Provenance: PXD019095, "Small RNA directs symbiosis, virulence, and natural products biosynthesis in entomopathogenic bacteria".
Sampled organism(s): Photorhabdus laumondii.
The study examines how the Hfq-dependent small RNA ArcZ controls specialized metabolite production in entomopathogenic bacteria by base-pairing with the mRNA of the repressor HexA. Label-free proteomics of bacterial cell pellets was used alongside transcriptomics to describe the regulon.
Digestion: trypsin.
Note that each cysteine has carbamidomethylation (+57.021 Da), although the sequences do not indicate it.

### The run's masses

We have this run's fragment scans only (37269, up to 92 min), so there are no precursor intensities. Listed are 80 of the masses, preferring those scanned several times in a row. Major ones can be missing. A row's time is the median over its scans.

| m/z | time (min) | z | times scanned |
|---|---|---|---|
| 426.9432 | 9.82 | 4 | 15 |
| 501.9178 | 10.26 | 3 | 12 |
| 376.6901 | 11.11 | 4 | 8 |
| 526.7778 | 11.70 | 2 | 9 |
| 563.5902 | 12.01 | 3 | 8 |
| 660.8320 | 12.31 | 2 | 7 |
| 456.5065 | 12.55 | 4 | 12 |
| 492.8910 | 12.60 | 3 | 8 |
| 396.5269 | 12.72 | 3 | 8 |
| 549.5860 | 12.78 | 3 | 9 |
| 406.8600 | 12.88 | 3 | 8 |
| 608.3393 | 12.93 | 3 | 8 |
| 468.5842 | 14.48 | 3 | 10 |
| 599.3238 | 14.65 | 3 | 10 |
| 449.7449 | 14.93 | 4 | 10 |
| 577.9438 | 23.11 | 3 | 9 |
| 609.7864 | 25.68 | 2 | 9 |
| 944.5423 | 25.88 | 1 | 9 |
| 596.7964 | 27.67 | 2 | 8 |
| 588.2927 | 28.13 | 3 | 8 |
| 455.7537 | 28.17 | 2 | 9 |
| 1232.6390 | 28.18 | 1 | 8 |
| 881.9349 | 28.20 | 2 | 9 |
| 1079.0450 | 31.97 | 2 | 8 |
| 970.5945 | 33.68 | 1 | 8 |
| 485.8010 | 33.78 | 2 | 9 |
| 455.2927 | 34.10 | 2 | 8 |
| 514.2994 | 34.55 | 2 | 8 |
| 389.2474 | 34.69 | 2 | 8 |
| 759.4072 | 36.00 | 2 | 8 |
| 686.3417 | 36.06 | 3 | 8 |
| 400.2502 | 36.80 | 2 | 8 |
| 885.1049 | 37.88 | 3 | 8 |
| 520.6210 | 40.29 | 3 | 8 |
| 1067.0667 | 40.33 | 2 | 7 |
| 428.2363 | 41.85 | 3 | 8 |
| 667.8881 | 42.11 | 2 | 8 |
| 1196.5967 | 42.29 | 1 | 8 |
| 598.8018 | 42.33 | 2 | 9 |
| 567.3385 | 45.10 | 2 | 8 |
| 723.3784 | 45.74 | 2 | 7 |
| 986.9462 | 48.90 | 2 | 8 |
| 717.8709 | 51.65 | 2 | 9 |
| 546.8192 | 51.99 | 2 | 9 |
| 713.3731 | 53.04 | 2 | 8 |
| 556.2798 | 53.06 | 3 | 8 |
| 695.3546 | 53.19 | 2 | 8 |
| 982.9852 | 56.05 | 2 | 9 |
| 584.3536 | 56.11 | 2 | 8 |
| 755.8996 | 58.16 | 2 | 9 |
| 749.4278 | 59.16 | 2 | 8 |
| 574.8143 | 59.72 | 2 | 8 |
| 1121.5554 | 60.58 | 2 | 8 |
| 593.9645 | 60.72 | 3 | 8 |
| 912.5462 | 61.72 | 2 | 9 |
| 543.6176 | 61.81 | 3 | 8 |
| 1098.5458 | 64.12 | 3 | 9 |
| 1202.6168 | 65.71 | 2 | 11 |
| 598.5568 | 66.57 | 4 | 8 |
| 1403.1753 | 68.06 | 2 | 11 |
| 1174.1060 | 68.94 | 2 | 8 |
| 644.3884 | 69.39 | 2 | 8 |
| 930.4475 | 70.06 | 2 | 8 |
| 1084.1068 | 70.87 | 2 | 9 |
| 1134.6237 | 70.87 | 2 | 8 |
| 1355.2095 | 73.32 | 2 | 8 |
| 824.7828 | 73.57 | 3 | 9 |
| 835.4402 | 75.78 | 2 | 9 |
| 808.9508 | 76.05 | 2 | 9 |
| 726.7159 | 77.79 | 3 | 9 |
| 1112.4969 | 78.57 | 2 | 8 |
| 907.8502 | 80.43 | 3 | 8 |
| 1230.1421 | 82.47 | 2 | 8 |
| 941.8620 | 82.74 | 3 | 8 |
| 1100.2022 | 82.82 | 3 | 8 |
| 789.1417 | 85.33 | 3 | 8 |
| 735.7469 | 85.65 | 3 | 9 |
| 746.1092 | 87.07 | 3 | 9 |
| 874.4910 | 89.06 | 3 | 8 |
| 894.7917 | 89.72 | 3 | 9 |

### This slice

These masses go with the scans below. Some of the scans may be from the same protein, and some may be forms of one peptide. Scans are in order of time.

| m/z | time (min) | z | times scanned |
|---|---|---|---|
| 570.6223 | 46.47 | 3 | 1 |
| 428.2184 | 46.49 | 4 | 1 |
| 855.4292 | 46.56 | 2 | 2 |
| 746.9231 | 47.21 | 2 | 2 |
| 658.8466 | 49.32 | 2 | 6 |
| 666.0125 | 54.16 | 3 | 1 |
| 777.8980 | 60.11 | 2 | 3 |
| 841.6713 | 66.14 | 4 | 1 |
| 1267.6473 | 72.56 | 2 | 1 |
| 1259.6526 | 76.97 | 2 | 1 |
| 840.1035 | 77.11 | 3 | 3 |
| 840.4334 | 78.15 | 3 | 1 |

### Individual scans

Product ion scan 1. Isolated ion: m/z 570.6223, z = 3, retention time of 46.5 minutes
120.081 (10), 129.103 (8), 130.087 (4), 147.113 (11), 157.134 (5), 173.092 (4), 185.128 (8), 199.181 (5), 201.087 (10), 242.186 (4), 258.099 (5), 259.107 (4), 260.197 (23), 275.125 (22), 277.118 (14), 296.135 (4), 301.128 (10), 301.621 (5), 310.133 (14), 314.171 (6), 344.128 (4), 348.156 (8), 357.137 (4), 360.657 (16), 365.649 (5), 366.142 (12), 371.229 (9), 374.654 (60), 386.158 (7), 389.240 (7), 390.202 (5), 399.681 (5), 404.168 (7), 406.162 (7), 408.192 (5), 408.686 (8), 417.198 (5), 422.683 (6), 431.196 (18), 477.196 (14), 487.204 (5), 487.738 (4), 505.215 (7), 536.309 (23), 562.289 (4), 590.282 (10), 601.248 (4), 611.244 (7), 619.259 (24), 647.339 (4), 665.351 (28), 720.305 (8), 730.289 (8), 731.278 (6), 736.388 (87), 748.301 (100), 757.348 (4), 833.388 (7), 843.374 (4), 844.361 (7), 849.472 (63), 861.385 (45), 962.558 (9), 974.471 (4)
Best candidate: HHETNELLAEFELK
Estimated confidence: 99%
Fragment assignments:
120.081 10 immonium F
129.103 8 y(1)-H2O
130.087 4 y(1)-NH3
147.113 11 y(1)
157.134 5 int LA-CO
173.092 4 int AE-CO
185.128 8 int LA
199.181 5 unassigned
201.087 10 int AE
242.186 4 y(2)-H2O
258.099 5 unassigned
259.107 4 int EF-H2O
260.197 23 y(2)
275.125 22 b(2)
277.118 14 int EF
296.135 4 unassigned
301.128 10 b(5)-H2O++
301.621 5 b(5)-NH3++
310.133 14 b(5)++
314.171 6 int LAE
344.128 4 unassigned
348.156 8 int AEF
357.137 4 unassigned
360.657 16 unassigned
365.649 5 b(6)-H2O++
366.142 12 b(6)-NH3++
371.229 9 y(3)-H2O
374.654 60 b(6)++
386.158 7 b(3)-H2O
389.240 7 y(3)
390.202 5 int FEL
399.681 5 unassigned
404.168 7 b(3)
406.162 7 int EFE
408.192 5 unassigned
408.686 8 unassigned
417.198 5 unassigned
422.683 6 b(7)-NH3++
431.196 18 b(7)++
477.196 14 int AEFE
487.204 5 b(4)-H2O
487.738 4 b(8)++
505.215 7 b(4)
536.309 23 y(4)
562.289 4 unassigned
590.282 10 unassigned
601.248 4 b(5)-H2O
611.244 7 unassigned
619.259 24 b(5)
647.339 4 y(5)-H2O
665.351 28 y(5)
720.305 8 a(6)
730.289 8 b(6)-H2O
731.278 6 b(6)-NH3
736.388 87 y(6)
748.301 100 b(6)
757.348 4 unassigned
833.388 7 a(7)
843.374 4 b(7)-H2O
844.361 7 b(7)-NH3
849.472 63 y(7)
861.385 45 b(7)
962.558 9 y(8)
974.471 4 b(8)

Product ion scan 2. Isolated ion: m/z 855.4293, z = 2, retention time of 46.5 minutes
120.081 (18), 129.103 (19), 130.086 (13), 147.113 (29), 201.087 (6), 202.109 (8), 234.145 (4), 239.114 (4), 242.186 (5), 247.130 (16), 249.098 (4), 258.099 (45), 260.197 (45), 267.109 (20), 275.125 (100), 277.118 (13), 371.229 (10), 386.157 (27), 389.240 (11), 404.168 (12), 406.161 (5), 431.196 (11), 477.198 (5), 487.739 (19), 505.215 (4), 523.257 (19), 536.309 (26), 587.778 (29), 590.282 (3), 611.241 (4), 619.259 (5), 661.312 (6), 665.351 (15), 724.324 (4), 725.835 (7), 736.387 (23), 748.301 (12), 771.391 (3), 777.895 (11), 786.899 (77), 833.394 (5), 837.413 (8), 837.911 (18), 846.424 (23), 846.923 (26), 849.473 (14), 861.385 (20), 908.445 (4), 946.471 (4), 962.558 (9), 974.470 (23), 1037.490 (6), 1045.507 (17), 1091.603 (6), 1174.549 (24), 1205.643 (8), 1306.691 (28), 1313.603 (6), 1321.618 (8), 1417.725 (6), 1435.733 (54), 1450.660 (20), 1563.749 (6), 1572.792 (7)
The same neutral mass as scan 1, in a different charge state and at about the same time. Recurring here: scan 1's y(1), y(2), y(3), y(4), y(5), y(6), y(7) and y(8).
Best candidate: HHETNELLAEFELK
Estimated confidence: 99%
Fragment assignments:
120.081 18 immonium F
129.103 19 y(1)-H2O
130.086 13 y(1)-NH3
147.113 29 y(1)
201.087 6 int AE
202.109 8 unassigned
234.145 4 unassigned
239.114 4 int HE-CO
242.186 5 y(2)-H2O
247.130 16 a(2)
249.098 4 int HE-H2O
258.099 45 unassigned
260.197 45 y(2)
267.109 20 int HE
275.125 100 b(2)
277.118 13 int EF
371.229 10 y(3)-H2O
386.157 27 b(3)-H2O
389.240 11 y(3)
404.168 12 b(3)
406.161 5 int EFE
431.196 11 b(7)++
477.198 5 int AEFE
487.739 19 b(8)++
505.215 4 b(4)
523.257 19 b(9)++
536.309 26 y(4)
587.778 29 b(10)++
590.282 3 unassigned
611.241 4 unassigned
619.259 5 b(5)
661.312 6 b(11)++
665.351 15 y(5)
724.324 4 unassigned
725.835 7 b(12)++
736.387 23 y(6)
748.301 12 b(6)
771.391 3 unassigned
777.895 11 y(13)-H2O++
786.899 77 y(13)++
833.394 5 a(7)
837.413 8 unassigned
837.911 18 unassigned
846.424 23 p-H2O++
846.923 26 p-NH3++
849.473 14 y(7)
861.385 20 b(7)
908.445 4 unassigned
946.471 4 a(8)
962.558 9 y(8)
974.470 23 b(8)
1037.490 6 unassigned
1045.507 17 b(9)
1091.603 6 y(9)
1174.549 24 b(10)
1205.643 8 y(10)
1306.691 28 y(11)
1313.603 6 unassigned
1321.618 8 b(11)
1417.725 6 y(12)-H2O
1435.733 54 y(12)
1450.660 20 b(12)
1563.749 6 b(13)
1572.792 7 y(13)

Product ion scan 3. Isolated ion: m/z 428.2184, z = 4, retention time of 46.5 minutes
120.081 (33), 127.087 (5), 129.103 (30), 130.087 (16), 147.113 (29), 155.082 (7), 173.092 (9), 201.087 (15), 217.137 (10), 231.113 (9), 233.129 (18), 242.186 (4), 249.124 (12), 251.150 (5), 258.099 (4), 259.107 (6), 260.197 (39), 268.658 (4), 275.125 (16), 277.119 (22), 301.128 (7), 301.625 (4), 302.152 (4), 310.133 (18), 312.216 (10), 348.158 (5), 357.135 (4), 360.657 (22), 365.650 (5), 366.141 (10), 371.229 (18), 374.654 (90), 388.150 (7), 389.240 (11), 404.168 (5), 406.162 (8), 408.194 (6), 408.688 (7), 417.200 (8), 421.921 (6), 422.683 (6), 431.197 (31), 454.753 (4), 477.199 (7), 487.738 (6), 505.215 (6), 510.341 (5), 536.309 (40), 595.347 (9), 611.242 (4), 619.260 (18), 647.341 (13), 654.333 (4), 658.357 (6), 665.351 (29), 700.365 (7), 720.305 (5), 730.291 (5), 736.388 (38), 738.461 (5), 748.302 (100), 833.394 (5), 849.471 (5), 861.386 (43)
Same neutral mass as scan 2, in a different charge state and at about the same time. The peaks in common include scan 2's b(8)++, y(1), y(2), y(3), y(4), y(5), y(6) and y(7).
Best candidate: HHETNELLAEFELK
Estimated confidence: 99%
Fragment assignments:
120.081 33 immonium F
127.087 5 unassigned
129.103 30 y(1)-H2O
130.087 16 y(1)-NH3
147.113 29 y(1)
155.082 7 unassigned
173.092 9 int AE-CO
201.087 15 int AE
217.137 10 unassigned
231.113 9 unassigned
233.129 18 unassigned
242.186 4 y(2)-H2O
249.124 12 int EF-CO
251.150 5 unassigned
258.099 4 unassigned
259.107 6 int EF-H2O
260.197 39 y(2)
268.658 4 y(4)++
275.125 16 b(2)
277.119 22 int EF
301.128 7 b(5)-H2O++
301.625 4 b(5)-H2O++ iso1
302.152 4 unassigned
310.133 18 b(5)++
312.216 10 unassigned
348.158 5 int AEF
357.135 4 unassigned
360.657 22 unassigned
365.650 5 b(6)-H2O++
366.141 10 b(6)-NH3++
371.229 18 y(3)-H2O
374.654 90 b(6)++
388.150 7 int EFE-H2O
389.240 11 y(3)
404.168 5 b(3)
406.162 8 int EFE
408.194 6 unassigned
408.688 7 unassigned
417.200 8 unassigned
421.921 6 unassigned
422.683 6 b(7)-NH3++
431.197 31 b(7)++
454.753 4 unassigned
477.199 7 int AEFE
487.738 6 b(8)++
505.215 6 b(4)
510.341 5 unassigned
536.309 40 y(4)
595.347 9 unassigned
611.242 4 unassigned
619.260 18 b(5)
647.341 13 y(5)-H2O
654.333 4 unassigned
658.357 6 unassigned
665.351 29 y(5)
700.365 7 unassigned
720.305 5 a(6)
730.291 5 b(6)-H2O
736.388 38 y(6)
738.461 5 unassigned
748.302 100 b(6)
833.394 5 a(7)
849.471 5 y(7)
861.386 43 b(7)

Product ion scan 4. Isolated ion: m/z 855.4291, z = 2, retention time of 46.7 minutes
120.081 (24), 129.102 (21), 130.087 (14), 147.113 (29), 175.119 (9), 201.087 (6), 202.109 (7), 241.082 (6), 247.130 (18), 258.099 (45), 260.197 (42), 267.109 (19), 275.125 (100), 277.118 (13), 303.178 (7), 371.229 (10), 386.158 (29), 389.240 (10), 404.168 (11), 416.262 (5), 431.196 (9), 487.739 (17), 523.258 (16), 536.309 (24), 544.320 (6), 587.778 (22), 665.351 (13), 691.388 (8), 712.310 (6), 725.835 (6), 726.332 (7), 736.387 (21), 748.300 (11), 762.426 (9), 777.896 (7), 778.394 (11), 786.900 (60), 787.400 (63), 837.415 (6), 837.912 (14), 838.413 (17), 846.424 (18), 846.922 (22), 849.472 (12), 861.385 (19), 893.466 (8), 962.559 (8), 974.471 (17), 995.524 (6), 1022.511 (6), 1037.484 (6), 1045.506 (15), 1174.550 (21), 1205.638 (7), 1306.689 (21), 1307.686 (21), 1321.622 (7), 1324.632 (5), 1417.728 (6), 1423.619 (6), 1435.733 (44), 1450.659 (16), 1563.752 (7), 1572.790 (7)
Same precursor as scan 2 and at about the same time. Recurring here: scan 2's y(6), y(7), y(8), y(10), y(11), y(12), y(13) and y(13)++.
Best candidate: HHETNELLAEFELK
Estimated confidence: 99%
Fragment assignments:
120.081 24 immonium F
129.102 21 y(1)-H2O
130.087 14 y(1)-NH3
147.113 29 y(1)
175.119 9 unassigned
201.087 6 int AE
202.109 7 unassigned
241.082 6 unassigned
247.130 18 a(2)
258.099 45 unassigned
260.197 42 y(2)
267.109 19 int HE
275.125 100 b(2)
277.118 13 int EF
303.178 7 unassigned
371.229 10 y(3)-H2O
386.158 29 b(3)-H2O
389.240 10 y(3)
404.168 11 b(3)
416.262 5 unassigned
431.196 9 b(7)++
487.739 17 b(8)++
523.258 16 b(9)++
536.309 24 y(4)
544.320 6 unassigned
587.778 22 b(10)++
665.351 13 y(5)
691.388 8 unassigned
712.310 6 unassigned
725.835 6 b(12)++
726.332 7 b(12)++ iso1
736.387 21 y(6)
748.300 11 b(6)
762.426 9 unassigned
777.896 7 y(13)-H2O++
778.394 11 y(13)-H2O++ iso1
786.900 60 y(13)++
787.400 63 y(13)++ iso1
837.415 6 unassigned
837.912 14 unassigned
838.413 17 unassigned
846.424 18 p-H2O++
846.922 22 p-NH3++
849.472 12 y(7)
861.385 19 b(7)
893.466 8 unassigned
962.559 8 y(8)
974.471 17 b(8)
995.524 6 unassigned
1022.511 6 unassigned
1037.484 6 unassigned
1045.506 15 b(9)
1174.550 21 b(10)
1205.638 7 y(10)
1306.689 21 y(11)
1307.686 21 y(11) iso1
1321.622 7 b(11)
1324.632 5 unassigned
1417.728 6 y(12)-H2O
1423.619 6 unassigned
1435.733 44 y(12)
1450.659 16 b(12)
1563.752 7 b(13)
1572.790 7 y(13)

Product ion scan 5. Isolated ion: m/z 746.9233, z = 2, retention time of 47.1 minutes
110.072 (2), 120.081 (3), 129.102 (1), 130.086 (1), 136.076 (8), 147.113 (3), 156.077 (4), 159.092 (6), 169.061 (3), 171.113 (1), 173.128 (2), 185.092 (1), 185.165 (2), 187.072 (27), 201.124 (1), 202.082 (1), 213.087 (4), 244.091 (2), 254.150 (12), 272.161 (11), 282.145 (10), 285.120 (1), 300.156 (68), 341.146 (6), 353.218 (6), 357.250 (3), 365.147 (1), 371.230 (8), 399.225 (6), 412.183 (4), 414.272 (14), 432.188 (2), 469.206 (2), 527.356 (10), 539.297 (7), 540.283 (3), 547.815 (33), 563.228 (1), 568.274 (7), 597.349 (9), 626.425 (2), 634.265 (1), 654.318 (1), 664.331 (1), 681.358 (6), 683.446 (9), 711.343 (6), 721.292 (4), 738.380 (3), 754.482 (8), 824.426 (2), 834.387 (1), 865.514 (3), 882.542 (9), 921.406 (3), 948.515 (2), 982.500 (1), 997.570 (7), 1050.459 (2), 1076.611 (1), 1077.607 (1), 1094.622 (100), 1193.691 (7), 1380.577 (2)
Best candidate: EGIVPDQAGVIGPIK
Estimated confidence: 99%
Fragment assignments:
110.072 2 unassigned
120.081 3 unassigned
129.102 1 y(1)-H2O
130.086 1 y(1)-NH3
136.076 8 unassigned
147.113 3 y(1)
156.077 4 unassigned
159.092 6 unassigned
169.061 3 b(2)-H2O
171.113 1 int GI
173.128 2 unassigned
185.092 1 int PD-CO
185.165 2 unassigned
187.072 27 b(2)
201.124 1 unassigned
202.082 1 unassigned
213.087 4 int PD
244.091 2 int DQ
254.150 12 unassigned
272.161 11 a(3)
282.145 10 b(3)-H2O
285.120 1 unassigned
300.156 68 b(3)
341.146 6 int PDQ
353.218 6 unassigned
357.250 3 y(3)
365.147 1 unassigned
371.230 8 a(4)
399.225 6 b(4)
412.183 4 int PDQA
414.272 14 y(4)
432.188 2 unassigned
469.206 2 int PDQAG
527.356 10 y(5)
539.297 7 y(11)-NH3++
540.283 3 unassigned
547.815 33 y(11)++
563.228 1 unassigned
568.274 7 int PDQAGV
597.349 9 y(12)++
626.425 2 y(6)
634.265 1 unassigned
654.318 1 unassigned
664.331 1 unassigned
681.358 6 unassigned
683.446 9 y(7)
711.343 6 unassigned
721.292 4 unassigned
738.380 3 unassigned
754.482 8 y(8)
824.426 2 unassigned
834.387 1 unassigned
865.514 3 y(9)-NH3
882.542 9 y(9)
921.406 3 unassigned
948.515 2 unassigned
982.500 1 unassigned
997.570 7 y(10)
1050.459 2 unassigned
1076.611 1 y(11)-H2O
1077.607 1 y(11)-H2O iso1
1094.622 100 y(11)
1193.691 7 y(12)
1380.577 2 unassigned
Probable second peptide in the scan: ISNEESISAMFEH, charge 2, m/z 747.33; its peaks: y(1) 156.077, b(2) 201.124, y(2) 285.120, y(3) 432.188, y(4) 563.228, y(5) 634.265, y(6) 721.292, y(7) 834.387, y(8) 921.406, y(9) 1050.459, y(12) 1380.577

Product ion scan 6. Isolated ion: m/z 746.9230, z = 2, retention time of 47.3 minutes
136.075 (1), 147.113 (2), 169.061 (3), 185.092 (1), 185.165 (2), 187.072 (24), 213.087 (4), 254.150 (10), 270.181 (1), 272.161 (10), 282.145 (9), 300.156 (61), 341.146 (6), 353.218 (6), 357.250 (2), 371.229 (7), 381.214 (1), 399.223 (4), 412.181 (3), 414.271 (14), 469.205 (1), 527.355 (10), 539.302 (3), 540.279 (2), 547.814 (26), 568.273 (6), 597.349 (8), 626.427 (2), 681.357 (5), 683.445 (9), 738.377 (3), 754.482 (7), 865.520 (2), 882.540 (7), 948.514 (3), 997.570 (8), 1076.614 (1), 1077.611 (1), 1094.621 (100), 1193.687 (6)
The same precursor as scan 5 and at about the same time. Recurring here: that scan's y(7), y(8), y(9), y(10), y(11), y(11)++, y(12) and y(12)++.
Best candidate: EGIVPDQAGVIGPIK
Estimated confidence: 99%
Fragment assignments:
136.075 1 unassigned
147.113 2 y(1)
169.061 3 b(2)-H2O
185.092 1 int PD-CO
185.165 2 unassigned
187.072 24 b(2)
213.087 4 int PD
254.150 10 unassigned
270.181 1 int GIV
272.161 10 a(3)
282.145 9 b(3)-H2O
300.156 61 b(3)
341.146 6 int PDQ
353.218 6 unassigned
357.250 2 y(3)
371.229 7 a(4)
381.214 1 b(4)-H2O
399.223 4 b(4)
412.181 3 int PDQA
414.271 14 y(4)
469.205 1 int PDQAG
527.355 10 y(5)
539.302 3 y(11)-NH3++
540.279 2 unassigned
547.814 26 y(11)++
568.273 6 int PDQAGV
597.349 8 y(12)++
626.427 2 y(6)
681.357 5 unassigned
683.445 9 y(7)
738.377 3 unassigned
754.482 7 y(8)
865.520 2 y(9)-NH3
882.540 7 y(9)
948.514 3 unassigned
997.570 8 y(10)
1076.614 1 y(11)-H2O
1077.611 1 y(11)-H2O iso1
1094.621 100 y(11)
1193.687 6 y(12)

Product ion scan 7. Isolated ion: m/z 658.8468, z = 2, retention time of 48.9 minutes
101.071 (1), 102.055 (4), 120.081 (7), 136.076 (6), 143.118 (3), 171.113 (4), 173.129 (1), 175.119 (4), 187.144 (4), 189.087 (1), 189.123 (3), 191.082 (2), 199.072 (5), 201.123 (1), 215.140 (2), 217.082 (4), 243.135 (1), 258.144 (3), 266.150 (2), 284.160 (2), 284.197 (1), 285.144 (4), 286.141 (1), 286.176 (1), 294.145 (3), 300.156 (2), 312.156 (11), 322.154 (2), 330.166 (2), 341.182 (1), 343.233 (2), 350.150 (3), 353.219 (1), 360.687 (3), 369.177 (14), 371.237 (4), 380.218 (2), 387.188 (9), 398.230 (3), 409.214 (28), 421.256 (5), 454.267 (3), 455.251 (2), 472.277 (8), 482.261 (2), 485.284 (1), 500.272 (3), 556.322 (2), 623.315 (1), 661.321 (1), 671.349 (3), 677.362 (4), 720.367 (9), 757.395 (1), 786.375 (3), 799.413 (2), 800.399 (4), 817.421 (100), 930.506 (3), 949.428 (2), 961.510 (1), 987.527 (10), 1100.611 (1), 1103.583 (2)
Best candidate: ESLGLPPSDVFR
Estimated confidence: 99%
Fragment assignments:
101.071 1 unassigned
102.055 4 a(1)
120.081 7 immonium F
136.076 6 unassigned
143.118 3 int LG-CO
171.113 4 int LG
173.129 1 int SL-CO
175.119 4 y(1)
187.144 4 unassigned
189.087 1 a(2)
189.123 3 unassigned
191.082 2 unassigned
199.072 5 b(2)-H2O
201.123 1 int SL
215.140 2 unassigned
217.082 4 b(2)
243.135 1 unassigned
258.144 3 int SLG
266.150 2 unassigned
284.160 2 unassigned
284.197 1 int LGL
285.144 4 unassigned
286.141 1 unassigned
286.176 1 unassigned
294.145 3 unassigned
300.156 2 unassigned
312.156 11 b(3)-H2O
322.154 2 unassigned
330.166 2 b(3)
341.182 1 unassigned
343.233 2 unassigned
350.150 3 unassigned
353.219 1 unassigned
360.687 3 y(6)++
369.177 14 b(4)-H2O
371.237 4 unassigned
380.218 2 unassigned
387.188 9 b(4)
398.230 3 unassigned
409.214 28 y(7)++
421.256 5 y(3)
454.267 3 unassigned
455.251 2 unassigned
472.277 8 a(5)
482.261 2 b(5)-H2O
485.284 1 unassigned
500.272 3 b(5)
556.322 2 unassigned
623.315 1 y(5)
661.321 1 unassigned
671.349 3 unassigned
677.362 4 unassigned
720.367 9 y(6)
757.395 1 unassigned
786.375 3 unassigned
799.413 2 y(7)-H2O
800.399 4 y(7)-NH3
817.421 100 y(7)
930.506 3 y(8)
949.428 2 unassigned
961.510 1 unassigned
987.527 10 y(9)
1100.611 1 y(10)
1103.583 2 unassigned
Probable second peptide in the scan: YWVGEQFNYDDANPVR, charge 3, m/z 658.30; its peaks: b(2) 350.150, y(3) 371.237, y(4) 485.284, y(5) 556.322, y(6) 671.349, y(7) 786.375, y(8) 949.428

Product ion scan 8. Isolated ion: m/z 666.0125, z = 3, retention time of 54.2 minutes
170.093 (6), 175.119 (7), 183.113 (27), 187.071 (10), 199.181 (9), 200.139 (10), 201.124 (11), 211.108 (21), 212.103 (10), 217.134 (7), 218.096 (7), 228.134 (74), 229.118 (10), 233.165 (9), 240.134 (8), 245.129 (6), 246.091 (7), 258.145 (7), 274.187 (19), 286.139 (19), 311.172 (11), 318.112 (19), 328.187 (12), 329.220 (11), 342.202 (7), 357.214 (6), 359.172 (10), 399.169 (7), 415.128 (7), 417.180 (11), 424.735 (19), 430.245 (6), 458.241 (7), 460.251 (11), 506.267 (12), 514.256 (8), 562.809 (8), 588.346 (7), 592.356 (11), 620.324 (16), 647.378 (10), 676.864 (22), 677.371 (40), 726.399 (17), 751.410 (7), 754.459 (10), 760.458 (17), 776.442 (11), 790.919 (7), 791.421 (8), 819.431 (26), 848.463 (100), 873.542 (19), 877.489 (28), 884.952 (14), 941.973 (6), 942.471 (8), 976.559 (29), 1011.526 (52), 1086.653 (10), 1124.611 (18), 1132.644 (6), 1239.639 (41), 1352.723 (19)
Best candidate: LNMGEVIDIYPYKGEVR
Estimated confidence: 99%
Fragment assignments:
170.093 6 unassigned
175.119 7 y(1)
183.113 27 unassigned
187.071 10 int GE
199.181 9 unassigned
200.139 10 a(2)
201.124 11 unassigned
211.108 21 b(2)-NH3
212.103 10 unassigned
217.134 7 unassigned
218.096 7 int NM-CO
228.134 74 b(2)
229.118 10 int EV
233.165 9 unassigned
240.134 8 unassigned
245.129 6 unassigned
246.091 7 int NM
258.145 7 unassigned
274.187 19 y(2)
286.139 19 int GEV
311.172 11 unassigned
318.112 19 int MGE
328.187 12 int VID
329.220 11 unassigned
342.202 7 int EVI
357.214 6 unassigned
359.172 10 b(3)
399.169 7 b(4)-NH3
415.128 7 unassigned
417.180 11 int MGEV
424.735 19 y(7)++
430.245 6 unassigned
458.241 7 unassigned
460.251 11 y(4)
506.267 12 y(8)++
514.256 8 unassigned
562.809 8 y(9)++
588.346 7 y(5)
592.356 11 unassigned
620.324 16 y(10)++
647.378 10 unassigned
676.864 22 y(11)++
677.371 40 unassigned
726.399 17 y(12)++
751.410 7 y(6)
754.459 10 unassigned
760.458 17 unassigned
776.442 11 unassigned
790.919 7 y(13)++
791.421 8 y(13)++ iso1
819.431 26 y(14)++
848.463 100 y(7)
873.542 19 unassigned
877.489 28 unassigned
884.952 14 y(15)++
941.973 6 y(16)++
942.471 8 y(16)++ iso1
976.559 29 unassigned
1011.526 52 y(8)
1086.653 10 unassigned
1124.611 18 y(9)
1132.644 6 unassigned
1239.639 41 y(10)
1352.723 19 y(11)
Probable second peptide in the scan: ISGVVTVGLFANR, charge 2, m/z 666.89; its peaks: b(2) 201.124, b(3) 258.145, b(4) 357.214, y(6) 677.371, y(7) 776.442, y(8) 877.489, y(9) 976.559, y(11) 1132.644

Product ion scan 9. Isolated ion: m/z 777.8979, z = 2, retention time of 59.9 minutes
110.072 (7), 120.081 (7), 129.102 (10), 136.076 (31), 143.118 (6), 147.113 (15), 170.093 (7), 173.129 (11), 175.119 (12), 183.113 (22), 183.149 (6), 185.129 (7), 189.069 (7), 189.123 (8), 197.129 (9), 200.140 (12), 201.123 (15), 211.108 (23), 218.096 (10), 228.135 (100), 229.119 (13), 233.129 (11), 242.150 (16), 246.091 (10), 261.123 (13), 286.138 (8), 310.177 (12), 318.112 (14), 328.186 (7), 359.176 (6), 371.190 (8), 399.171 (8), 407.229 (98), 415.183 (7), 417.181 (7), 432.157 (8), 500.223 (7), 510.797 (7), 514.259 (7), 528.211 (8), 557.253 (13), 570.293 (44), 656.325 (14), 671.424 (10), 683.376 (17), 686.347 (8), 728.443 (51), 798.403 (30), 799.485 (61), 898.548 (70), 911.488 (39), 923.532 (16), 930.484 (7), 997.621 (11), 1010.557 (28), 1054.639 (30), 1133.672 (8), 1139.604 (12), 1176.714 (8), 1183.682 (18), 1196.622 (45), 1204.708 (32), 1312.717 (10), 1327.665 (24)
Against scan 8, the neutral mass is about 441.23 Da lighter. Recurring here: scan 8's b(2) and b(3). Moved by the same mass: that scan's y(5) to 147.113 (y(1) here), y(6) to 310.177 (y(2) here), y(7) to 407.229 (y(3) here), y(8) to 570.293 (y(4) here), y(9) to 683.376 (y(5) here).
Best candidate: LNMGEVIDIYPYK
Estimated confidence: 99%
Fragment assignments:
110.072 7 unassigned
120.081 7 unassigned
129.102 10 y(1)-H2O
136.076 31 immonium Y
143.118 6 unassigned
147.113 15 y(1)
170.093 7 unassigned
173.129 11 unassigned
175.119 12 unassigned
183.113 22 unassigned
183.149 6 unassigned
185.129 7 unassigned
189.069 7 int MG
189.123 8 unassigned
197.129 9 unassigned
200.140 12 a(2)
201.123 15 int EV-CO
211.108 23 b(2)-NH3
218.096 10 int NM-CO
228.135 100 b(2)
229.119 13 int EV
233.129 11 int YP-CO
242.150 16 unassigned
246.091 10 int NM
261.123 13 int YP
286.138 8 int GEV
310.177 12 y(2)
318.112 14 int MGE
328.186 7 int VID
359.176 6 b(3)
371.190 8 unassigned
399.171 8 b(4)-NH3
407.229 98 y(3)
415.183 7 unassigned
417.181 7 int MGEV
432.157 8 int NMGE
500.223 7 unassigned
510.797 7 unassigned
514.259 7 unassigned
528.211 8 b(5)-NH3
557.253 13 unassigned
570.293 44 y(4)
656.325 14 unassigned
671.424 10 unassigned
683.376 17 y(5)
686.347 8 unassigned
728.443 51 unassigned
798.403 30 y(6)
799.485 61 unassigned
898.548 70 unassigned
911.488 39 y(7)
923.532 16 unassigned
930.484 7 unassigned
997.621 11 unassigned
1010.557 28 y(8)
1054.639 30 unassigned
1133.672 8 unassigned
1139.604 12 y(9)
1176.714 8 unassigned
1183.682 18 unassigned
1196.622 45 y(10)
1204.708 32 unassigned
1312.717 10 unassigned
1327.665 24 y(11)
Probable second peptide in the scan: AAVEEGVVAGGGVALVR, charge 2, m/z 777.44; its peaks: y(1) 175.119, b(3) 242.150, b(4) 371.190, b(6) 557.253, b(7) 656.325, y(7) 671.424, y(8) 728.443, y(9) 799.485, y(10) 898.548, y(11) 997.621, y(12) 1054.639, y(13) 1183.682, y(14) 1312.717

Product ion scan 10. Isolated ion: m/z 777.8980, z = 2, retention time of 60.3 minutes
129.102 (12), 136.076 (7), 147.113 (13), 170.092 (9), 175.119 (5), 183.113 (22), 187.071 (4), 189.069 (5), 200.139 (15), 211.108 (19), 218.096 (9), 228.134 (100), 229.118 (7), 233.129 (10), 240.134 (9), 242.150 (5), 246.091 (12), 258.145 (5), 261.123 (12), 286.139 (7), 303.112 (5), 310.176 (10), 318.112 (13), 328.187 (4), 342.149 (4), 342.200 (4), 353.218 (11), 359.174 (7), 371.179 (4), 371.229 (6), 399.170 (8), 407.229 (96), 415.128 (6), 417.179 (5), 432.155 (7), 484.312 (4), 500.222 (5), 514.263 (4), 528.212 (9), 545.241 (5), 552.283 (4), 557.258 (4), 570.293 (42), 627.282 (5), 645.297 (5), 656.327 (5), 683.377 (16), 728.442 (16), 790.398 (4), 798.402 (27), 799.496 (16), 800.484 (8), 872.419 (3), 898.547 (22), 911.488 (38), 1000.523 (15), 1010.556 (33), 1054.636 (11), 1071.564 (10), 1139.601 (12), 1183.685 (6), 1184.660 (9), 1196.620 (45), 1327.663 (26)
Same precursor as scan 9 and at about the same time. Recurring here: scan 9's y(4), y(5), y(6), y(7), y(8), y(9), y(10) and y(11).
Best candidate: LNMGEVIDIYPYK
Estimated confidence: 99%
Fragment assignments:
129.102 12 y(1)-H2O
136.076 7 immonium Y
147.113 13 y(1)
170.092 9 unassigned
175.119 5 unassigned
183.113 22 unassigned
187.071 4 int GE
189.069 5 int MG
200.139 15 a(2)
211.108 19 b(2)-NH3
218.096 9 int NM-CO
228.134 100 b(2)
229.118 7 int EV
233.129 10 int YP-CO
240.134 9 unassigned
242.150 5 unassigned
246.091 12 int NM
258.145 5 unassigned
261.123 12 int YP
286.139 7 int GEV
303.112 5 int NMG
310.176 10 y(2)
318.112 13 int MGE
328.187 4 int VID
342.149 4 b(3)-NH3
342.200 4 int EVI
353.218 11 unassigned
359.174 7 b(3)
371.179 4 unassigned
371.229 6 unassigned
399.170 8 b(4)-NH3
407.229 96 y(3)
415.128 6 unassigned
417.179 5 int MGEV
432.155 7 int NMGE
484.312 4 unassigned
500.222 5 unassigned
514.263 4 unassigned
528.212 9 b(5)-NH3
545.241 5 b(5)
552.283 4 y(4)-H2O
557.258 4 unassigned
570.293 42 y(4)
627.282 5 b(6)-NH3
645.297 5 unassigned
656.327 5 unassigned
683.377 16 y(5)
728.442 16 unassigned
790.398 4 unassigned
798.402 27 y(6)
799.496 16 unassigned
800.484 8 unassigned
872.419 3 b(8)
898.547 22 unassigned
911.488 38 y(7)
1000.523 15 unassigned
1010.556 33 y(8)
1054.636 11 unassigned
1071.564 10 unassigned
1139.601 12 y(9)
1183.685 6 unassigned
1184.660 9 unassigned
1196.620 45 y(10)
1327.663 26 y(11)
Probable second peptide in the scan: AAVEEGVVAGGGVALVR, charge 2, m/z 777.44; its peaks: y(1) 175.119, b(3) 242.150, b(6) 557.258, b(7) 656.327, y(8) 728.442, y(10) 898.547, y(12) 1054.636, y(13) 1183.685

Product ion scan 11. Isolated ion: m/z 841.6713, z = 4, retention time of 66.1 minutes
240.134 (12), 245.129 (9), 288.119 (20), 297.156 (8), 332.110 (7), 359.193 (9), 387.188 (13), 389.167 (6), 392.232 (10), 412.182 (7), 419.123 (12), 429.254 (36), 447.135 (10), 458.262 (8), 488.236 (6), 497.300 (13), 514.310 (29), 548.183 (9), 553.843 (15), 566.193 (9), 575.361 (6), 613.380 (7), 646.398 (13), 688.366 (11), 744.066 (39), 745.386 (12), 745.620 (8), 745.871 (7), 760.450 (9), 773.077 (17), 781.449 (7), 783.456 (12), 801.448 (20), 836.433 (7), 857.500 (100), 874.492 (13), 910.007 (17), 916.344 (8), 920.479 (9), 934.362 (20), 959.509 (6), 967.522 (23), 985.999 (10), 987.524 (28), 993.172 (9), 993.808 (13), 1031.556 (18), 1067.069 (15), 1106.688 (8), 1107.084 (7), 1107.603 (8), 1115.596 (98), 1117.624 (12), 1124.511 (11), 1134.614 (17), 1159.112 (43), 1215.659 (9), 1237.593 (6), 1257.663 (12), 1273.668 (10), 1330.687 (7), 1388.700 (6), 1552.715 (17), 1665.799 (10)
Best candidate: VTGETN[+0.9840]TDDLSPAQDAWSRPDIPLHALAMLK
Estimated confidence: 40%
Fragment assignments:
240.134 12 b(3)-H2O
245.129 9 int ML
288.119 20 int TGE
297.156 8 int PAQ
332.110 7 int N[+0.9840]TD
359.193 9 a(4)
387.188 13 b(4)
389.167 6 int TGET
392.232 10 y(7)++
412.182 7 int PAQD
419.123 12 unassigned
429.254 36 int LAML
447.135 10 int N[+0.9840]TDD
458.262 8 unassigned
488.236 6 b(5)
497.300 13 y(9)++
514.310 29 unassigned
548.183 9 unassigned
553.843 15 y(10)++
566.193 9 unassigned
575.361 6 y(5)
613.380 7 unassigned
646.398 13 y(6)
688.366 11 unassigned
744.066 39 y(20)+++
745.386 12 unassigned
745.620 8 unassigned
745.871 7 unassigned
760.450 9 unassigned
773.077 17 y(21)+++
781.449 7 y(14)++
783.456 12 y(7)
801.448 20 unassigned
836.433 7 unassigned
857.500 100 unassigned
874.492 13 y(15)++
910.007 17 y(16)++
916.344 8 unassigned
920.479 9 unassigned
934.362 20 b(9)
959.509 6 unassigned
967.522 23 y(17)++
985.999 10 unassigned
987.524 28 unassigned
993.172 9 y(27)+++
993.808 13 unassigned
1031.556 18 y(18)++
1067.069 15 y(19)++
1106.688 8 y(10)
1107.084 7 y(20)-NH3++
1107.603 8 y(20)-NH3++ iso1
1115.596 98 y(20)++
1117.624 12 unassigned
1124.511 11 unassigned
1134.614 17 unassigned
1159.112 43 y(21)++
1215.659 9 y(22)++
1237.593 6 unassigned
1257.663 12 unassigned
1273.668 10 unassigned
1330.687 7 y(24)++
1388.700 6 unassigned
1552.715 17 unassigned
1665.799 10 unassigned

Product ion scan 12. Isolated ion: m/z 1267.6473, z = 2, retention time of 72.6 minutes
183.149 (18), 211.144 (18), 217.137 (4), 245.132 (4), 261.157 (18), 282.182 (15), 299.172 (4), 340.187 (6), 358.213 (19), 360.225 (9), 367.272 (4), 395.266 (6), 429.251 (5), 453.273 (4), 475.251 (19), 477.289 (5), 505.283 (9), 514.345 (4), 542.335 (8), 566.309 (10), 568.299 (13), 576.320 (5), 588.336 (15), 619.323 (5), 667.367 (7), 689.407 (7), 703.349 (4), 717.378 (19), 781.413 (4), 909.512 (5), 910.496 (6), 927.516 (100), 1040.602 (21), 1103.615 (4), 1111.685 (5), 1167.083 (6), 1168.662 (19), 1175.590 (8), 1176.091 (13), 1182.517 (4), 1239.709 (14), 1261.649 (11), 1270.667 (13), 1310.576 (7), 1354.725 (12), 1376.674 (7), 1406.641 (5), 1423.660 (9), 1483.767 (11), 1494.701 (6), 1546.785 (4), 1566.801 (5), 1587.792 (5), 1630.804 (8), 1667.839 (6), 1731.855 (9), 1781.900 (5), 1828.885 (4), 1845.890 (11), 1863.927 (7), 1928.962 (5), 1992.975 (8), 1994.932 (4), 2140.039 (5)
Best candidate: IAPIFFNTM[+15.9949]EDAGALPIELDVNK
Estimated confidence: 99%
Fragment assignments:
183.149 18 int PI-CO
211.144 18 int PI
217.137 4 unassigned
245.132 4 unassigned
261.157 18 y(2)
282.182 15 b(3)
299.172 4 unassigned
340.187 6 int PIE
358.213 19 int PIF
360.225 9 y(3)
367.272 4 a(4)
395.266 6 b(4)
429.251 5 int APIF
453.273 4 int LPIE
475.251 19 y(4)
477.289 5 unassigned
505.283 9 int PIFF
514.345 4 a(5)
542.335 8 b(5)
566.309 10 unassigned
568.299 13 int PIELD
576.320 5 y(11)-NH3++
588.336 15 y(5)
619.323 5 int PIFFN
667.367 7 int PIELDV
689.407 7 b(6)
703.349 4 unassigned
717.378 19 y(6)
781.413 4 unassigned
909.512 5 y(8)-H2O
910.496 6 y(8)-NH3
927.516 100 y(8)
1040.602 21 y(9)
1103.615 4 unassigned
1111.685 5 unassigned
1167.083 6 y(21)-NH3++
1168.662 19 y(11)
1175.590 8 y(21)++
1176.091 13 y(21)++ iso1
1182.517 4 unassigned
1239.709 14 y(12)
1261.649 11 unassigned
1270.667 13 unassigned
1310.576 7 unassigned
1354.725 12 y(13)
1376.674 7 unassigned
1406.641 5 b(13)-NH3
1423.660 9 b(13)
1483.767 11 y(14)
1494.701 6 b(14)
1546.785 4 unassigned
1566.801 5 y(15)-CH4SO
1587.792 5 unassigned
1630.804 8 y(15)
1667.839 6 y(16)-CH4SO
1731.855 9 y(16)
1781.900 5 y(17)-CH4SO
1828.885 4 y(17)-NH3
1845.890 11 y(17)
1863.927 7 unassigned
1928.962 5 b(18)-H2O
1992.975 8 y(18)
1994.932 4 unassigned
2140.039 5 y(19)

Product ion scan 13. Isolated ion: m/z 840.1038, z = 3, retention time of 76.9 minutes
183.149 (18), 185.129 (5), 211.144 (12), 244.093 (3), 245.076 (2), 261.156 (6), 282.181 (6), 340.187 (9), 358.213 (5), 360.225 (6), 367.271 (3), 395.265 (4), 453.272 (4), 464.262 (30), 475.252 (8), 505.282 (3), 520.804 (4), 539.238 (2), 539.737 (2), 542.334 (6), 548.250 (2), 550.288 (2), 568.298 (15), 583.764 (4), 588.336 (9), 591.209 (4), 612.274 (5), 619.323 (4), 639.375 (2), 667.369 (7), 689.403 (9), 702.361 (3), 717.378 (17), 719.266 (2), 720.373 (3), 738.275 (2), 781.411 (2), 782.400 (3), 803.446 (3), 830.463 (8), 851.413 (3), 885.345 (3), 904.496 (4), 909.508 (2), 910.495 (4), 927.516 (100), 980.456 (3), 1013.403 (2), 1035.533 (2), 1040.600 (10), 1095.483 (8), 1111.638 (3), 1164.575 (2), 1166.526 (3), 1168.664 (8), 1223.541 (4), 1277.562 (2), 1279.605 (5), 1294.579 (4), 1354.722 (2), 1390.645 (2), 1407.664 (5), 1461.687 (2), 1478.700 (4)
Relative to scan 12, this peptide measures about 15.99 Da lighter. The peaks in common include that scan's y(3), y(4), y(5), y(6), y(8), y(9), y(11) and y(13). Moved by the same mass: that scan's b(13) to 1407.664, b(14) to 1478.700.
Best candidate: IAPIFFNTMEDAGALPIELDVNK
Estimated confidence: 99%
Fragment assignments:
183.149 18 int PI-CO
185.129 5 b(2)
211.144 12 int PI
244.093 3 int DAG
245.076 2 int ED
261.156 6 y(2)
282.181 6 b(3)
340.187 9 int PIE
358.213 5 int PIF
360.225 6 y(3)
367.271 3 a(4)
395.265 4 b(4)
453.272 4 int LPIE
464.262 30 y(8)++
475.252 8 y(4)
505.282 3 int PIFF
520.804 4 y(9)++
539.238 2 unassigned
539.737 2 unassigned
542.334 6 b(5)
548.250 2 unassigned
550.288 2 unassigned
568.298 15 int PIELD
583.764 4 unassigned
588.336 9 y(5)
591.209 4 unassigned
612.274 5 unassigned
619.323 4 int PIFFN
639.375 2 unassigned
667.369 7 int PIELDV
689.403 9 b(6)
702.361 3 unassigned
717.378 17 y(6)
719.266 2 unassigned
720.373 3 int PIFFNT
738.275 2 unassigned
781.411 2 unassigned
782.400 3 unassigned
803.446 3 b(7)
830.463 8 y(7)
851.413 3 unassigned
885.345 3 unassigned
904.496 4 b(8)
909.508 2 y(8)-H2O
910.495 4 y(8)-NH3
927.516 100 y(8)
980.456 3 unassigned
1013.403 2 unassigned
1035.533 2 b(9)
1040.600 10 y(9)
1095.483 8 unassigned
1111.638 3 y(10)
1164.575 2 b(10)
1166.526 3 unassigned
1168.664 8 y(11)
1223.541 4 unassigned
1277.562 2 unassigned
1279.605 5 b(11)
1294.579 4 unassigned
1354.722 2 y(13)
1390.645 2 b(13)-NH3
1407.664 5 b(13)
1461.687 2 b(14)-NH3
1478.700 4 b(14)

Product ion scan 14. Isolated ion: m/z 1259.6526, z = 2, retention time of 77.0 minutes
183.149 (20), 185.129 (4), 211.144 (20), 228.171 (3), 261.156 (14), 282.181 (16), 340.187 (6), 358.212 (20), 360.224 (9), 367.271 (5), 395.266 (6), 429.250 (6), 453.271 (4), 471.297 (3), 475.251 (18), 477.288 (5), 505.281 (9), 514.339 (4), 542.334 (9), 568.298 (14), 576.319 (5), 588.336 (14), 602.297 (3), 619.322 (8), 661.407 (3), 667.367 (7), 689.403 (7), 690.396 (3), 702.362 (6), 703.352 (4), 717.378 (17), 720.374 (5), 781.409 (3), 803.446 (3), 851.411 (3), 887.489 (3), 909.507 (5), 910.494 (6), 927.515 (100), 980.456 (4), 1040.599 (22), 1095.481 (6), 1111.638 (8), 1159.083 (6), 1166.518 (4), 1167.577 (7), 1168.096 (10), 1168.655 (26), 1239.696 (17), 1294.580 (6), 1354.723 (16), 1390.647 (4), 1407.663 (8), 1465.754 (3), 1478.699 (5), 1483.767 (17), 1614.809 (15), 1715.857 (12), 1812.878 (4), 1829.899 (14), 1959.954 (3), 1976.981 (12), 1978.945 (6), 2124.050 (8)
Same neutral mass as scan 13, in a different charge state and at about the same time. Recurring here: scan 13's y(4), y(5), y(6), y(8), y(9), y(10), y(11) and y(13).
Best candidate: IAPIFFNTMEDAGALPIELDVNK
Estimated confidence: 99%
Fragment assignments:
183.149 20 int PI-CO
185.129 4 b(2)
211.144 20 int PI
228.171 3 unassigned
261.156 14 y(2)
282.181 16 b(3)
340.187 6 int PIE
358.212 20 int PIF
360.224 9 y(3)
367.271 5 a(4)
395.266 6 b(4)
429.250 6 int APIF
453.271 4 int LPIE
471.297 3 unassigned
475.251 18 y(4)
477.288 5 unassigned
505.281 9 int PIFF
514.339 4 a(5)
542.334 9 b(5)
568.298 14 int PIELD
576.319 5 y(11)-NH3++
588.336 14 y(5)
602.297 3 unassigned
619.322 8 int PIFFN
661.407 3 a(6)
667.367 7 int PIELDV
689.403 7 b(6)
690.396 3 b(6) iso1
702.362 6 unassigned
703.352 4 unassigned
717.378 17 y(6)
720.374 5 int PIFFNT
781.409 3 unassigned
803.446 3 b(7)
851.411 3 unassigned
887.489 3 unassigned
909.507 5 y(8)-H2O
910.494 6 y(8)-NH3
927.515 100 y(8)
980.456 4 unassigned
1040.599 22 y(9)
1095.481 6 unassigned
1111.638 8 y(10)
1159.083 6 y(21)-NH3++
1166.518 4 unassigned
1167.577 7 unassigned
1168.096 10 unassigned
1168.655 26 y(11)
1239.696 17 y(12)
1294.580 6 unassigned
1354.723 16 y(13)
1390.647 4 b(13)-NH3
1407.663 8 b(13)
1465.754 3 y(14)-H2O
1478.699 5 b(14)
1483.767 17 y(14)
1614.809 15 y(15)
1715.857 12 y(16)
1812.878 4 y(17)-NH3
1829.899 14 y(17)
1959.954 3 y(18)-NH3
1976.981 12 y(18)
1978.945 6 unassigned
2124.050 8 y(19)

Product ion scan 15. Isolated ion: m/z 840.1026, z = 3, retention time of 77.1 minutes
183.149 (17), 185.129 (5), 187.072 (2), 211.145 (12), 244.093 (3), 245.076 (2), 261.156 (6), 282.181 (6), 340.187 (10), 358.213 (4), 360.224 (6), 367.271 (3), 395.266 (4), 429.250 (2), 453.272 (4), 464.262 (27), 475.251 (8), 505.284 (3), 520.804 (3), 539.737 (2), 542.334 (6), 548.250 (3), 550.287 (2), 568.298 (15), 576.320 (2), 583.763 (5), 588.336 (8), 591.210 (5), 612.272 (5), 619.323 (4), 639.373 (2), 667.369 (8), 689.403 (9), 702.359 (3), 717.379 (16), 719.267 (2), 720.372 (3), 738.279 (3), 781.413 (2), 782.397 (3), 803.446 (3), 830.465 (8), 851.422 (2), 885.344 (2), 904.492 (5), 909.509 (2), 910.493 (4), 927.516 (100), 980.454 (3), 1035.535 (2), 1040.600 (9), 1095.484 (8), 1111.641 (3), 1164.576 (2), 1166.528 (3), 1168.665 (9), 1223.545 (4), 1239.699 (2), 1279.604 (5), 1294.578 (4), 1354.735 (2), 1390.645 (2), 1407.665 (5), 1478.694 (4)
Same precursor as scan 13 and at about the same time. Shared peaks include scan 13's y(7), y(8), y(8)++, y(9), y(9)++, y(10), y(11) and y(13).
Best candidate: IAPIFFNTMEDAGALPIELDVNK
Estimated confidence: 99%
Fragment assignments:
183.149 17 int PI-CO
185.129 5 b(2)
187.072 2 int DA
211.145 12 int PI
244.093 3 int DAG
245.076 2 int ED
261.156 6 y(2)
282.181 6 b(3)
340.187 10 int PIE
358.213 4 int PIF
360.224 6 y(3)
367.271 3 a(4)
395.266 4 b(4)
429.250 2 int APIF
453.272 4 int LPIE
464.262 27 y(8)++
475.251 8 y(4)
505.284 3 int PIFF
520.804 3 y(9)++
539.737 2 unassigned
542.334 6 b(5)
548.250 3 unassigned
550.287 2 unassigned
568.298 15 int PIELD
576.320 2 y(11)-NH3++
583.763 5 unassigned
588.336 8 y(5)
591.210 5 unassigned
612.272 5 unassigned
619.323 4 int PIFFN
639.373 2 unassigned
667.369 8 int PIELDV
689.403 9 b(6)
702.359 3 unassigned
717.379 16 y(6)
719.267 2 unassigned
720.372 3 int PIFFNT
738.279 3 unassigned
781.413 2 unassigned
782.397 3 unassigned
803.446 3 b(7)
830.465 8 y(7)
851.422 2 unassigned
885.344 2 unassigned
904.492 5 b(8)
909.509 2 y(8)-H2O
910.493 4 y(8)-NH3
927.516 100 y(8)
980.454 3 unassigned
1035.535 2 b(9)
1040.600 9 y(9)
1095.484 8 unassigned
1111.641 3 y(10)
1164.576 2 b(10)
1166.528 3 unassigned
1168.665 9 y(11)
1223.545 4 unassigned
1239.699 2 y(12)
1279.604 5 b(11)
1294.578 4 unassigned
1354.735 2 y(13)
1390.645 2 b(13)-NH3
1407.665 5 b(13)
1478.694 4 b(14)

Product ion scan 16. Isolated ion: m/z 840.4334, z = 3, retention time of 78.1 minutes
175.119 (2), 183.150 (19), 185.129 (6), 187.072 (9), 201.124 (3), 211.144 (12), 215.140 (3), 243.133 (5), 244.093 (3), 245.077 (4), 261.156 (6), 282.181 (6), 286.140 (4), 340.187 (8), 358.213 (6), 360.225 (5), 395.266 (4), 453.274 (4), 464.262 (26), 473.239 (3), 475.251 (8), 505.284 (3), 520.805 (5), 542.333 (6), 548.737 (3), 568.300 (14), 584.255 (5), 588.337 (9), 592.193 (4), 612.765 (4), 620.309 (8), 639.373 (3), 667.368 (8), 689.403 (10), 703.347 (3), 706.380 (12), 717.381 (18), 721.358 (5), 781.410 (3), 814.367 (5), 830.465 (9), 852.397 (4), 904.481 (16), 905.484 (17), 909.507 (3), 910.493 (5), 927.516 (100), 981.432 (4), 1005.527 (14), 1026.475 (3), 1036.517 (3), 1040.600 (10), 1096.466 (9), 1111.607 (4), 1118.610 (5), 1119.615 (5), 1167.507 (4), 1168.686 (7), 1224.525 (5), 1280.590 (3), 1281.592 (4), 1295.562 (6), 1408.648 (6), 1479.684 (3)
Relative to scan 14, the neutral mass is about 0.99 Da heavier. The peaks in common include scan 14's b(6), y(2), y(3), y(4), y(5), y(6), y(8) and y(9). Shifted by that mass: that scan's b(13) to 1408.648, b(14) to 1479.684.
Best candidate: IAPIFFN[+0.9840]TMEDAGALPIELDVNK
Estimated confidence: 95%
Fragment assignments:
175.119 2 unassigned
183.150 19 int PI-CO
185.129 6 b(2)
187.072 9 int DA
201.124 3 unassigned
211.144 12 int PI
215.140 3 int IE-CO
243.133 5 int IE
244.093 3 int DAG
245.077 4 int ED
261.156 6 y(2)
282.181 6 b(3)
286.140 4 unassigned
340.187 8 int PIE
358.213 6 int PIF
360.225 5 y(3)
395.266 4 b(4)
453.274 4 int LPIE
464.262 26 y(8)++
473.239 3 unassigned
475.251 8 y(4)
505.284 3 int PIFF
520.805 5 y(9)++
542.333 6 b(5)
548.737 3 unassigned
568.300 14 int PIELD
584.255 5 unassigned
588.337 9 y(5)
592.193 4 unassigned
612.765 4 unassigned
620.309 8 int PIFFN[+0.9840]
639.373 3 unassigned
667.368 8 int PIELDV
689.403 10 b(6)
703.347 3 unassigned
706.380 12 unassigned
717.381 18 y(6)
721.358 5 int PIFFN[+0.9840]T
781.410 3 unassigned
814.367 5 unassigned
830.465 9 y(7)
852.397 4 unassigned
904.481 16 unassigned
905.484 17 b(8)
909.507 3 y(8)-H2O
910.493 5 y(8)-NH3
927.516 100 y(8)
981.432 4 unassigned
1005.527 14 unassigned
1026.475 3 unassigned
1036.517 3 b(9)
1040.600 10 y(9)
1096.466 9 unassigned
1111.607 4 unassigned
1118.610 5 unassigned
1119.615 5 unassigned
1167.507 4 unassigned
1168.686 7 unassigned
1224.525 5 unassigned
1280.590 3 b(11)
1281.592 4 b(11) iso1
1295.562 6 unassigned
1408.648 6 b(13)
1479.684 3 b(14)

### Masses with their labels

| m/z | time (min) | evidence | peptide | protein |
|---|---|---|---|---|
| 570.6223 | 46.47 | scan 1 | HHETNELLAEFELK | acnB |
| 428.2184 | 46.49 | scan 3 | HHETNELLAEFELK | acnB |
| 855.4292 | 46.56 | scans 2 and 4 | HHETNELLAEFELK | acnB |
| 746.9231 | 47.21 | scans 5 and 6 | EGIVPDQAGVIGPIK | acnB |
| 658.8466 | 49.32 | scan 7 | ESLGLPPSDVFR | acnB |
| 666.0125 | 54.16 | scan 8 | LNMGEVIDIYPYKGEVR | acnB |
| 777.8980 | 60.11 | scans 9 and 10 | LNMGEVIDIYPYK | acnB |
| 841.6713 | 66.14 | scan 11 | VTGETN[+0.9840]TDDLSPAQDAWSRPDIPLHALAMLK (only a guess) | acnB, if the peptide is right |
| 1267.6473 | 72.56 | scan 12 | IAPIFFNTM[+15.9949]EDAGALPIELDVNK | acnB |
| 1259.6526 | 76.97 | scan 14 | IAPIFFNTMEDAGALPIELDVNK | acnB |
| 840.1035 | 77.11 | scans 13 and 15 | IAPIFFNTMEDAGALPIELDVNK | acnB |
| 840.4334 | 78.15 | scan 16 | IAPIFFN[+0.9840]TMEDAGALPIELDVNK | acnB |

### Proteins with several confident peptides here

- Scans 1, 2, 3, 4, 5, 6, 7, 8, 9, 10, 12, 13, 14, 15 and 16: 6 peptides of Aconitate hydratase B (acnB, A0A6L9JHQ3). These scans cover residues 207-221, 278-331 and 359-370 of its 865 residues. Scan 11 may belong here too.